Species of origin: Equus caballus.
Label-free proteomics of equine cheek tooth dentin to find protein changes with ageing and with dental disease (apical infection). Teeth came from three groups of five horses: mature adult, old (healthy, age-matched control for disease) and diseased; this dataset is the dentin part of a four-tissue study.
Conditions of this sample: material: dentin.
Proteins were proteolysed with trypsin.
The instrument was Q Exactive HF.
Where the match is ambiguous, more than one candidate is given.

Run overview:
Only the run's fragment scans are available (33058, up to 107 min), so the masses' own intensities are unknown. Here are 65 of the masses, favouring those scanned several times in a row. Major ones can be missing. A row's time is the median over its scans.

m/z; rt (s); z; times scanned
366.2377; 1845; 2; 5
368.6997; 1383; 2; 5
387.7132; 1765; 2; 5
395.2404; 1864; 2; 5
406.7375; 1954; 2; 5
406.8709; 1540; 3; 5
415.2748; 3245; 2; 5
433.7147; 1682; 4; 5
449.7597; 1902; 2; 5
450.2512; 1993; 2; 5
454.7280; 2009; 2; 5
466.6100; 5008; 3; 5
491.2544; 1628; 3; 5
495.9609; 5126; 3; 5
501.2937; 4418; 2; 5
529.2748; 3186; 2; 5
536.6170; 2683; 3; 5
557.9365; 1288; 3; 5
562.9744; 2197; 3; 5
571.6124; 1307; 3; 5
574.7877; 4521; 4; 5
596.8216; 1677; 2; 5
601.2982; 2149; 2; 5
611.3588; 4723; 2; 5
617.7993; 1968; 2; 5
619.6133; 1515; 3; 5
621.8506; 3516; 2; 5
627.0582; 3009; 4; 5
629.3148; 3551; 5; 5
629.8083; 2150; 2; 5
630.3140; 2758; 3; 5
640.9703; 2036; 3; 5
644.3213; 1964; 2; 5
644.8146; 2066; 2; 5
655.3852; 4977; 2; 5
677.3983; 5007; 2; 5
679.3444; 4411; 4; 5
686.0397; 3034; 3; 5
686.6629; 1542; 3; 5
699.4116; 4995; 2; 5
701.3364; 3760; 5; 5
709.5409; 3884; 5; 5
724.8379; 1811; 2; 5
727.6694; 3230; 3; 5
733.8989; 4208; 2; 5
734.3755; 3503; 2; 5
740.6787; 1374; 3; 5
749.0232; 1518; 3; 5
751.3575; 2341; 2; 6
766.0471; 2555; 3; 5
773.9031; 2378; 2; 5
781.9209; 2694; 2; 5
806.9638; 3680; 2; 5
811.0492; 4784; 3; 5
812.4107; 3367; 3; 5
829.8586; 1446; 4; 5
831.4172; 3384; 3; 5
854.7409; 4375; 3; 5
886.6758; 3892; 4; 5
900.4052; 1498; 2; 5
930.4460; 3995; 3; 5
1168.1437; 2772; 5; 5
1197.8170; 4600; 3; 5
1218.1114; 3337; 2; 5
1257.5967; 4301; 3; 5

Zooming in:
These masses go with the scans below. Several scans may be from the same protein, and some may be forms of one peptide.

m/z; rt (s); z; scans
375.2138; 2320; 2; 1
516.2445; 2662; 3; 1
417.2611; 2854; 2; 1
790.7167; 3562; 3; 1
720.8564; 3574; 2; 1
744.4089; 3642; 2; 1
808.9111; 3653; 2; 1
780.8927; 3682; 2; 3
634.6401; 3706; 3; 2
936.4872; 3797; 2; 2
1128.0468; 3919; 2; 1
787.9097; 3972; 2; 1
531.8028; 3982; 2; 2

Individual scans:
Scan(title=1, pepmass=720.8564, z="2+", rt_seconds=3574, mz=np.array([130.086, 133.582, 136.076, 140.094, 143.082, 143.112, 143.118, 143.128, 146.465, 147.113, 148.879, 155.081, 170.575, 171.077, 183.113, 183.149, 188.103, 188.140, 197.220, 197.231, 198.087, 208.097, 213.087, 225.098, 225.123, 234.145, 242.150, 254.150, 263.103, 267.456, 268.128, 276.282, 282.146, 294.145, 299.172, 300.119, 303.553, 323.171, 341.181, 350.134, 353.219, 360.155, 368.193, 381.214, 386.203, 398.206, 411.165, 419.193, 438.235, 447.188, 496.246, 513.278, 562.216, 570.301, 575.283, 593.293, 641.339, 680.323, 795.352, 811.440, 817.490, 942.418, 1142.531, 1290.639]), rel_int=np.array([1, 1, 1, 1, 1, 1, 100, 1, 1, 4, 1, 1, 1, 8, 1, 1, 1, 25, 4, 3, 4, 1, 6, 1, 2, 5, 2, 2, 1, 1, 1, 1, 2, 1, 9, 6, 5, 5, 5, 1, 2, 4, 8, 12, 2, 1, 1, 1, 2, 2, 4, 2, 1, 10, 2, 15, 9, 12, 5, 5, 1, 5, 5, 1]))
Best candidate: [Carbamidomethyl]-LQSLFDSPDFSK
Est. probability: 75%
Source protein: Serpin family F member 1 (SERPINF1, A0A9L0TIY3), if the peptide is right
Explained peaks:
147.113: y1 +K
234.145: y2 +S
381.214: y3 +F
496.246: y4 +D
593.293: y5 +P
680.323: y6 +S
795.352: y7 +D
942.418: y8 +F
1142.531: y10 +SL
299.172: b2 +[Carbamidomethyl]-LQ
386.203: b3 +S
130.086: y1-NH3
575.283: y5-H2O
282.146: b2-NH3
368.193: b3-H2O
143.118: a1
213.087: int. PD
263.103: int. FD
300.119: int. DSP
350.134: int. FDS
360.155: int. PDF
447.188: int. FDSP

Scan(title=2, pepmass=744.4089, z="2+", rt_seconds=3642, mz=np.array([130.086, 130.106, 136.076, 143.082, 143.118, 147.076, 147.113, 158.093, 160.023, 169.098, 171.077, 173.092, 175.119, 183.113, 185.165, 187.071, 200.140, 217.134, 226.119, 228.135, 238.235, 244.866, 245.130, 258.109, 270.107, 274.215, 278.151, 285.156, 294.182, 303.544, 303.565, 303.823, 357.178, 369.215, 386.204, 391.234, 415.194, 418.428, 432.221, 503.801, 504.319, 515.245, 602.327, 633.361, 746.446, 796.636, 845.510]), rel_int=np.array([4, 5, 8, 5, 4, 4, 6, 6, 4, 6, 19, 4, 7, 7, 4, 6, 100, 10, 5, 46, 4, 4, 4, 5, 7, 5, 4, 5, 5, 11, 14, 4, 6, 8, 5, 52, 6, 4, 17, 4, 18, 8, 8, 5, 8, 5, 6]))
Best candidate: [Carbamidomethyl]-VAEGTQVIELPFK
Est. probability: 70%
Source protein: Antithrombin-III (SERPINC1, A0A9L0S3J2), if the peptide is right
Explained peaks:
147.113: y1 +K
294.182: y2 +F
391.234: y3 +P
504.319: y4 +L
633.361: y5 +E
746.446: y6 +I
845.510: y7 +V
228.135: b2 +[Carbamidomethyl]-VA
357.178: b3 +E
515.245: b5 +GT
130.086: y1-NH3
200.140: a2
187.071: int. EG
217.134: int. PF-CO
245.130: int. PF
258.109: int. AEG
386.204: int. GTQV

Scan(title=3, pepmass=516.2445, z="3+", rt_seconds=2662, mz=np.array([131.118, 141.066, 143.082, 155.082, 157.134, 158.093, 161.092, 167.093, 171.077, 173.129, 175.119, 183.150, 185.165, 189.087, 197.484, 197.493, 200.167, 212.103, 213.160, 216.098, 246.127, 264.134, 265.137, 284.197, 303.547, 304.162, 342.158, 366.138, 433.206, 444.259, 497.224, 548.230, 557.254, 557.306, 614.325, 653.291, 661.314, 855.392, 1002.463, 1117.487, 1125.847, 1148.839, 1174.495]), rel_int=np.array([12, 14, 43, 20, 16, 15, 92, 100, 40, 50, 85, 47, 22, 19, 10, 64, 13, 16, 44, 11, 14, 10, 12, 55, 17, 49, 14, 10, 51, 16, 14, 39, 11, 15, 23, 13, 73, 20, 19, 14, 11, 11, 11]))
Best candidate: TSLQDFH[Carbamidomethyl]LDEER
Est. probability: 90%
Source protein: Serpin family F member 1 (SERPINF1, A0A9L0TIY3)
Explained peaks:
175.119: y1 +R
304.162: y2 +E
433.206: y3 +E
548.230: y4 +D
661.314: y5 +L
855.392: y6 +H[Carbamidomethyl]
1002.463: y7 +F
1117.487: y8 +D
189.087: b2 +TS
158.093: y1-NH3
171.077: b2-H2O
161.092: a2
342.158: int. FH[Carbamidomethyl]

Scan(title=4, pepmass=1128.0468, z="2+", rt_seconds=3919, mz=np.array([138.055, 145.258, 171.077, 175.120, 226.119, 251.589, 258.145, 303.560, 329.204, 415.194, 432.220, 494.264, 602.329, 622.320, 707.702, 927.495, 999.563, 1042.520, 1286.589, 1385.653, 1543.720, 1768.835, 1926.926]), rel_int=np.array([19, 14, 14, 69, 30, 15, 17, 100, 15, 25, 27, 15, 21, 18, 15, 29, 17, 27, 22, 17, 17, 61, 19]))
Best candidate: GGTLGTPQTGVEN[Deamidated]DALYEYLR
Est. probability: 90%
Source protein: C-type lectin domain family 3 member B (CLEC3B, A0A3Q2GT53)
Explained peaks:
175.120: y1 +R
927.495: y7
1042.520: y8 +D
1286.589: y10 +EN[Deamidated]
1385.653: y11 +V
1543.720: y13 +TG
1768.835: y15 +PQ
1926.926: y17 +GT
226.119: int. PQ
258.145: int. TGV

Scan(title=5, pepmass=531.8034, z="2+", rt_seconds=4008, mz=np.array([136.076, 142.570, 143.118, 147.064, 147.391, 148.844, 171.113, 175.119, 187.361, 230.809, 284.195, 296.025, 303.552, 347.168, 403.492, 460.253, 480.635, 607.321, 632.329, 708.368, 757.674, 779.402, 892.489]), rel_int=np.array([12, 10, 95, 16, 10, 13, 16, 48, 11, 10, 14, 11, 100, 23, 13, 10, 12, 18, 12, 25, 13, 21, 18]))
Best candidate: GILATFLGN[Deamidated]R
Est. probability: 99%
Source protein: a variant or close relative of Serpin family A member 1 (SERPINA1, A0A5F5PRE7)
Explained peaks:
175.119: y1 +R
347.168: y3 +GN[Deamidated]
460.253: y4 +L
607.321: y5 +F
708.368: y6 +T
779.402: y7 +A
892.489: y8 +L
171.113: b2 +GI
284.195: b3 +L
143.118: a2

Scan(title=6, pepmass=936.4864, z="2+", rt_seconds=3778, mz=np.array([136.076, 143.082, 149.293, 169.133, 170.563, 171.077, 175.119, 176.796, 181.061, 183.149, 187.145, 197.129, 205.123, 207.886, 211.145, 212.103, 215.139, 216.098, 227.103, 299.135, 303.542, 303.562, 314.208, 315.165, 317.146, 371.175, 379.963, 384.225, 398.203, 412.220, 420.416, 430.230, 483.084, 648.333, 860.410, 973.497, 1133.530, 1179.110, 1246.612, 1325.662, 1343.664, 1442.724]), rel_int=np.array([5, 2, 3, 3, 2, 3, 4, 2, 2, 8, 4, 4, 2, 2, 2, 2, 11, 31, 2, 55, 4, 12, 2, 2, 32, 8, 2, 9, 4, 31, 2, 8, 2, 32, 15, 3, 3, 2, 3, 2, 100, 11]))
Best candidate: SQTIVPIC[Carbamidomethyl]LPDSGLSER
Est. probability: 99%
Source protein: Vitamin K-dependent protein C (PROC, A0A5F5PZL5)
Explained peaks:
175.119: y1 +R
648.333: y6
860.410: y8 +PD
973.497: y9 +L
1133.530: y10 +C[Carbamidomethyl]
1246.612: y11 +I
1343.664: y12 +P
1442.724: y13 +V
216.098: b2 +SQ
317.146: b3 +T
430.230: b4 +I
1325.662: y12-H2O
299.135: b3-H2O
412.220: b4-H2O
169.133: int. VP-CO
183.149: int. PI-CO
187.145: int. TI-CO
197.129: int. VP
211.145: int. PI
215.139: int. TI
314.208: int. TIV
371.175: int. PIC[Carbamidomethyl]

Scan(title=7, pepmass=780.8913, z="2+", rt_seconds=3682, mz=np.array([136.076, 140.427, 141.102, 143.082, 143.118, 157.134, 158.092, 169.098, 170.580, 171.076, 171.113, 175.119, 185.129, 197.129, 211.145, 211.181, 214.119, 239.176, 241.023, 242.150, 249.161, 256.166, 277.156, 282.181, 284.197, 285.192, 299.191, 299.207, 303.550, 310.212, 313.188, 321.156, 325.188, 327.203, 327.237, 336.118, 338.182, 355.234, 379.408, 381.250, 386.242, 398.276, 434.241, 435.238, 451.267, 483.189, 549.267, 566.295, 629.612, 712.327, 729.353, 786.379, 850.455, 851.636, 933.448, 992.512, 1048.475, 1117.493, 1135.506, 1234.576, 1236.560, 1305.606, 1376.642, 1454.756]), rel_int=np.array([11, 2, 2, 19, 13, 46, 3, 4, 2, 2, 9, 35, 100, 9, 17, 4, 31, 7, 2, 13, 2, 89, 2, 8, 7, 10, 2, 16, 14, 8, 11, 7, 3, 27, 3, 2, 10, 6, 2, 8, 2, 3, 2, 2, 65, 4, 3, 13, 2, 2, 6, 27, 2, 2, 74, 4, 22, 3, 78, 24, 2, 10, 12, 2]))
Best candidate: LAAAVSN[Deamidated]FGYDLYR
Est. probability: 99%
Source protein: Serpin family F member 1 (SERPINF1, A0A9L0TIY3)
Explained peaks:
175.119: y1 +R
338.182: y2 +Y
451.267: y3 +L
566.295: y4 +D
729.353: y5 +Y
786.379: y6 +G
933.448: y7 +F
1048.475: y8 +N[Deamidated]
1135.506: y9 +S
1234.576: y10 +V
1305.606: y11 +A
1376.642: y12 +A
185.129: b2 +LA
256.166: b3 +A
327.203: b4 +A
158.092: y1-NH3
321.156: y2-NH3
434.241: y3-NH3
549.267: y4-NH3
712.327: y5-NH3
1117.493: y9-H2O
157.134: a2
299.207: a4
143.082: int. AA
143.118: int. AV-CO
171.113: int. AV
214.119: int. AAA
242.150: int. AAV
249.161: int. LY-CO
277.156: int. LY
313.188: int. AAAV
336.118: int. GYD
483.189: int. N[Deamidated]FGY
136.076: Imm-Y

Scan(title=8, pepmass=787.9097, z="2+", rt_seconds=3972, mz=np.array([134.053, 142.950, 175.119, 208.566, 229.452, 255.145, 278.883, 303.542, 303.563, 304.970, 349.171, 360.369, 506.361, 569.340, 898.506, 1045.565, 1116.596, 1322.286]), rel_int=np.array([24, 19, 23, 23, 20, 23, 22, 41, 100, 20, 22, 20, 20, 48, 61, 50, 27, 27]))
Best candidate: EDLTAFSLQ[Deamidated]SPLPR
Est. probability: 85%
Source protein: Amine oxidase (AOC2, A0A9L0TLM3)
Explained peaks:
175.119: y1 +R
569.340: y5
898.506: y8 +SLQ[Deamidated]
1045.565: y9 +F
1116.596: y10 +A
255.145: y2-NH3

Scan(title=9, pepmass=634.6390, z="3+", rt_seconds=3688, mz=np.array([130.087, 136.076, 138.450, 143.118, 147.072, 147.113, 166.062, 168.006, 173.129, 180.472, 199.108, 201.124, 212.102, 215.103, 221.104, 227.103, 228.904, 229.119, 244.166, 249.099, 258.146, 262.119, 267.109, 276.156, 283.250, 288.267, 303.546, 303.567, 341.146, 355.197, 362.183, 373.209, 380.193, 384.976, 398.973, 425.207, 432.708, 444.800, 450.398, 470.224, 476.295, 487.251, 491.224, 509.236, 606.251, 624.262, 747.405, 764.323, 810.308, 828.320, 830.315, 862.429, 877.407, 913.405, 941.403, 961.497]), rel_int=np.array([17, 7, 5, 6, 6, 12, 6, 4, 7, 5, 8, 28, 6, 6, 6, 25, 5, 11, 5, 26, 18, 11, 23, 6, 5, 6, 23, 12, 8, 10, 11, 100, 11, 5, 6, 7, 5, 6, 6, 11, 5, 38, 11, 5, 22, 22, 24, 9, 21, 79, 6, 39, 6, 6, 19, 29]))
Best candidate: EHLQ[Deamidated]DM[Oxidation]GLVDLFNPEK
Est. probability: 99%
Source protein: Antithrombin-III (SERPINC1, A0A9L0S3J2)
Explained peaks:
147.113: y1 +K
276.156: y2 +E
373.209: y3 +P
487.251: y4 +N
747.405: y6 +LF
862.429: y7 +D
961.497: y8 +V
267.109: b2 +EH
380.193: b3 +L
509.236: b4 +Q[Deamidated]
624.262: b5 +D
828.320: b7 +M[Oxidation]G
941.403: b8 +L
130.087: y1-NH3
258.146: y2-H2O
355.197: y3-H2O
470.224: y4-NH3
249.099: b2-H2O
362.183: b3-H2O
491.224: b4-H2O
606.251: b5-H2O
764.323: b7-CH4SO
810.308: b7-H2O
877.407: b8-CH4SO
913.405: a8
199.108: int. PE-CO
201.124: int. DL-CO
212.102: int. NP
215.103: int. VD
227.103: int. PE
229.119: int. DL
262.119: int. FN
341.146: int. NPE

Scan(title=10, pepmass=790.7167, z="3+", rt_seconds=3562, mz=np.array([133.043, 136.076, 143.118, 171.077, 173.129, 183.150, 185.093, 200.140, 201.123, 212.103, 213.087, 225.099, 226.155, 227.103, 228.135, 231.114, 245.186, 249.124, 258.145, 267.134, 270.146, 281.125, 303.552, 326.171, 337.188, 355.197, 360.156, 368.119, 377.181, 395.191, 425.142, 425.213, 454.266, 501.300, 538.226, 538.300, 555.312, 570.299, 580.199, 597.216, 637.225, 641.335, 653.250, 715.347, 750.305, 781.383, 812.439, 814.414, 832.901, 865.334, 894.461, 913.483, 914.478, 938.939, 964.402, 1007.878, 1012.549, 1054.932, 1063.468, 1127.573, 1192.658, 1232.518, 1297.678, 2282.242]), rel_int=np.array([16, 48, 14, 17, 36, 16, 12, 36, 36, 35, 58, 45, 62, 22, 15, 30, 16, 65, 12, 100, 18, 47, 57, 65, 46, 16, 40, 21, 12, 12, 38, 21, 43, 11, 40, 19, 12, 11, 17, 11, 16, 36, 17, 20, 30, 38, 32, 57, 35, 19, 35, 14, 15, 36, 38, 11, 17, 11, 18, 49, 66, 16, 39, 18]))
Best candidate: KPEVTC[Carbamidomethyl]VVVDLGHDDPDVQFT
Est. probability: 99%
Source protein: Immunoglobulin heavy constant mu (IGHM, H9GZQ9)
Explained peaks:
267.134: y2 +FT
395.191: y3 +Q
226.155: b2 +KP
355.197: b3 +E
454.266: b4 +V
555.312: b5 +T
715.347: b6 +C[Carbamidomethyl]
814.414: b7 +V
913.483: b8 +V
1012.549: b9 +V
1127.573: b10 +D
1297.678: b12 +LG
832.901: b15++ +HDD
938.939: b17++ +PD
249.124: y2-H2O
377.181: y3-H2O
337.188: b3-H2O
326.171: int. PEV
368.119: int. HDD
425.142: int. GHDD
133.043: Imm-C(cam)
914.478: b8 isotope

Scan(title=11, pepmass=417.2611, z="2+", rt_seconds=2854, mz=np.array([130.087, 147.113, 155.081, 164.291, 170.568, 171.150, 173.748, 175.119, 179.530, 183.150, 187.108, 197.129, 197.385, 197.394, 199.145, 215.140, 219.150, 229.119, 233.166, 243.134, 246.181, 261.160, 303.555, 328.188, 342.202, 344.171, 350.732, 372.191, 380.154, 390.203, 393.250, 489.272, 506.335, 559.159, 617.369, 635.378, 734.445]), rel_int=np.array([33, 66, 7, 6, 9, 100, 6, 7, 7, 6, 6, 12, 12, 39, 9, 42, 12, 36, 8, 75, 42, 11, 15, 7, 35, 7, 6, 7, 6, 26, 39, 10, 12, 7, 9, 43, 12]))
Best candidate: VVELFVK
Est. probability: 99%
Source protein: Beta-mannosidase (MANBA, A0A9L0TSA5)
Explained peaks:
147.113: y1 +K
246.181: y2 +V
393.250: y3 +F
506.335: y4 +L
635.378: y5 +E
734.445: y6 +V
199.145: b2 +VV
328.188: b3 +E
130.087: y1-NH3
617.369: y5-H2O
171.150: a2
215.140: int. EL-CO
229.119: int. VE
233.166: int. LF-CO
243.134: int. EL
261.160: int. LF
342.202: int. VEL
372.191: int. ELF-H2O
390.203: int. ELF
489.272: int. VELF

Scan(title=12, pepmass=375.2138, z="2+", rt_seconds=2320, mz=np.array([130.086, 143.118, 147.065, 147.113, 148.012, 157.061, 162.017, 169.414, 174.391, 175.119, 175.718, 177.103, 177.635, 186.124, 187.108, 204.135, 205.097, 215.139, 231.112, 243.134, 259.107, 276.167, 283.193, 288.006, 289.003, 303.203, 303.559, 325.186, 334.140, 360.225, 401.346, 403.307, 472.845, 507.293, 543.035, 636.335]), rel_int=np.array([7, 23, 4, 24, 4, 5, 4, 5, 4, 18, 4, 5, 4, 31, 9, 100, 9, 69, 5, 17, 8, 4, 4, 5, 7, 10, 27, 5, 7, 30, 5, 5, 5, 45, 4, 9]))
Best candidate: LEFGVGK
Est. probability: 99%
Source protein: Collagen alpha-1(XXIV) chain (COL24A1, A0A9L0RAM8)
Explained peaks:
147.113: y1 +K
204.135: y2 +G
303.203: y3 +V
360.225: y4 +G
507.293: y5 +F
636.335: y6 +E
243.134: b2 +LE
130.086: y1-NH3
186.124: y2-H2O
187.108: y2-NH3
215.139: a2
177.103: int. FG-CO
205.097: int. FG
334.140: int. EFG

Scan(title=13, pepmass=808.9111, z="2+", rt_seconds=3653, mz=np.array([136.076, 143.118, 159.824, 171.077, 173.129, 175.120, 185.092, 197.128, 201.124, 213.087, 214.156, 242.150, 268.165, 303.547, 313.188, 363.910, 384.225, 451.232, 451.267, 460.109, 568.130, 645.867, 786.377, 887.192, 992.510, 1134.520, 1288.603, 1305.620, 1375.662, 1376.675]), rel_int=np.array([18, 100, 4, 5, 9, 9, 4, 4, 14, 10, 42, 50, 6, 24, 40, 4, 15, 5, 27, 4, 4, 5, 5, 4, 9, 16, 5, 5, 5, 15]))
Compared with scan 7, this peptide measures about 56.04 Da heavier. Recurring here: scan 7's y1, y3 and y6.
Best candidate: [Carbamidomethyl]-LAAAVSNFGYDLYR
Est. probability: 70%
Source protein: Serpin family F member 1 (SERPINF1, A0A9L0TIY3), if the peptide is right
Explained peaks:
175.120: y1 +R
451.267: y3 +LY
786.377: y6 +GYD
1134.520: y9 +SNF
1375.662: y12 +AAV
242.150: b2 +[Carbamidomethyl]-LA
313.188: b3 +A
384.225: b4 +A
143.118: a1
214.156: a2
136.076: Imm-Y

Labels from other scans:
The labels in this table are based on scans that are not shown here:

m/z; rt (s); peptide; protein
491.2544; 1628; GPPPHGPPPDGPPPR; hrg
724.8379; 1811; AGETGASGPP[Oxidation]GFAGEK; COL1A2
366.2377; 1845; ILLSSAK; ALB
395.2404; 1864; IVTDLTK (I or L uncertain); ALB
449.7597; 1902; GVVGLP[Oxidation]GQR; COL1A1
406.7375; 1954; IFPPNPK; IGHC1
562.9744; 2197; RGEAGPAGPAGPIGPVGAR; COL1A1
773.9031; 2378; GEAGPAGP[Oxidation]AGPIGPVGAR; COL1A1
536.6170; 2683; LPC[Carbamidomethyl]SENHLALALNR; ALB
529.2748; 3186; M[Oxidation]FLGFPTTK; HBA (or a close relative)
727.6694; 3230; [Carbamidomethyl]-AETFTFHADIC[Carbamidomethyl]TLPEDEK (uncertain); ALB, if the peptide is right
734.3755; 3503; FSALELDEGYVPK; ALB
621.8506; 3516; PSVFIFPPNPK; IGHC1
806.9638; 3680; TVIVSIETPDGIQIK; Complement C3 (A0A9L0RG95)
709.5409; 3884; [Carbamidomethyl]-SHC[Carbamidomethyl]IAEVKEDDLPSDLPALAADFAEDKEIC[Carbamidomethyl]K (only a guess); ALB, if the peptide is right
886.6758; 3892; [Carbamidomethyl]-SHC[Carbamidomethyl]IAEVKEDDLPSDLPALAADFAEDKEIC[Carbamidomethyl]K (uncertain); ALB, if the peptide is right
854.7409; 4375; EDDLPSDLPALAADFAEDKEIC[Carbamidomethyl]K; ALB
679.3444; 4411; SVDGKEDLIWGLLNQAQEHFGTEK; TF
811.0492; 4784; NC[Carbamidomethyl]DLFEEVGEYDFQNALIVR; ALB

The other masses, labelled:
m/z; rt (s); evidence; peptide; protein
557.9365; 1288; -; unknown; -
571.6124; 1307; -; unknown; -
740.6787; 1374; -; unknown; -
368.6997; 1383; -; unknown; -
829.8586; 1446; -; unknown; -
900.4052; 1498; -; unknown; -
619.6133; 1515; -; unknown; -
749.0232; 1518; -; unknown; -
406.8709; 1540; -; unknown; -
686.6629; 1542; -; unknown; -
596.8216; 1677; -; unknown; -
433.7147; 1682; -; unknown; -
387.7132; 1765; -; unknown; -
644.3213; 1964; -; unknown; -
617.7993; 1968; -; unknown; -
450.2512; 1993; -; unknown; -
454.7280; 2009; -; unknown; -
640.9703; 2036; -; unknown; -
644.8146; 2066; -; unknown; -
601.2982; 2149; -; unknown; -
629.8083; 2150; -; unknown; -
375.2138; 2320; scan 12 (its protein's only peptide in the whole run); LEFGVGK; COL24A1 (rests on one peptide)
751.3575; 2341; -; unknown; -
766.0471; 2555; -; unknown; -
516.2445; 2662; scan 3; TSLQDFH[Carbamidomethyl]LDEER; SERPINF1
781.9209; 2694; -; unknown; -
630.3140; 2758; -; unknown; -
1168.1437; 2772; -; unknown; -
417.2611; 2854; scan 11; VVELFVK; MANBA
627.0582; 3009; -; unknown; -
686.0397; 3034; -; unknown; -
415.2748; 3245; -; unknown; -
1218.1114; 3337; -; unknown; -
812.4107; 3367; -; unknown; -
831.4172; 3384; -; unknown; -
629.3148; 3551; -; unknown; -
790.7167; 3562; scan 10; KPEVTC[Carbamidomethyl]VVVDLGHDDPDVQFT; IGHM
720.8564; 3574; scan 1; [Carbamidomethyl]-LQSLFDSPDFSK (uncertain); SERPINF1, if the peptide is right
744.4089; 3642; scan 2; [Carbamidomethyl]-VAEGTQVIELPFK (uncertain); SERPINC1, if the peptide is right
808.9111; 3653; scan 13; [Carbamidomethyl]-LAAAVSNFGYDLYR (uncertain); SERPINF1, if the peptide is right
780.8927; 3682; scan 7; LAAAVSN[Deamidated]FGYDLYR; SERPINF1
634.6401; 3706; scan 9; EHLQ[Deamidated]DM[Oxidation]GLVDLFNPEK; SERPINC1
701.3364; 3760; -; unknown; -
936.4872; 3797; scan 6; SQTIVPIC[Carbamidomethyl]LPDSGLSER; PROC
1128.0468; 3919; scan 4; GGTLGTPQTGVEN[Deamidated]DALYEYLR; CLEC3B
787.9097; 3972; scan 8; EDLTAFSLQ[Deamidated]SPLPR; AOC2
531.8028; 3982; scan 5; GILATFLGN[Deamidated]R; a variant or close relative of SERPINA1
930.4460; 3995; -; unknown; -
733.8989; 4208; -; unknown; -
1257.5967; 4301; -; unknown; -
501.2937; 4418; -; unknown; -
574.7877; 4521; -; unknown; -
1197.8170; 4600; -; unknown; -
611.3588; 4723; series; probably a PEG-type polymer or detergent, one of a series with steps of C2H4O; -
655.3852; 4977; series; probably a PEG-type polymer or detergent, one of a series with steps of C2H4O; -
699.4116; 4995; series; probably a PEG-type polymer or detergent, one of a series with steps of C2H4O; -
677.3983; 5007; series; probably a PEG-type polymer or detergent, one of a series with steps of C2H4O; -
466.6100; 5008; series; probably a PEG-type polymer or detergent, one of a series with steps of C2H4O; -
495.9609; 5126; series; probably a PEG-type polymer or detergent, one of a series with steps of C2H4O; -

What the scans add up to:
- Scans 3 and 7: 2 peptides of Serpin family F member 1 (SERPINF1, A0A9L0TIY3). These scans cover residues 63-76 and 235-246 of its 426 residues. Scans 1 and 13 may belong here too.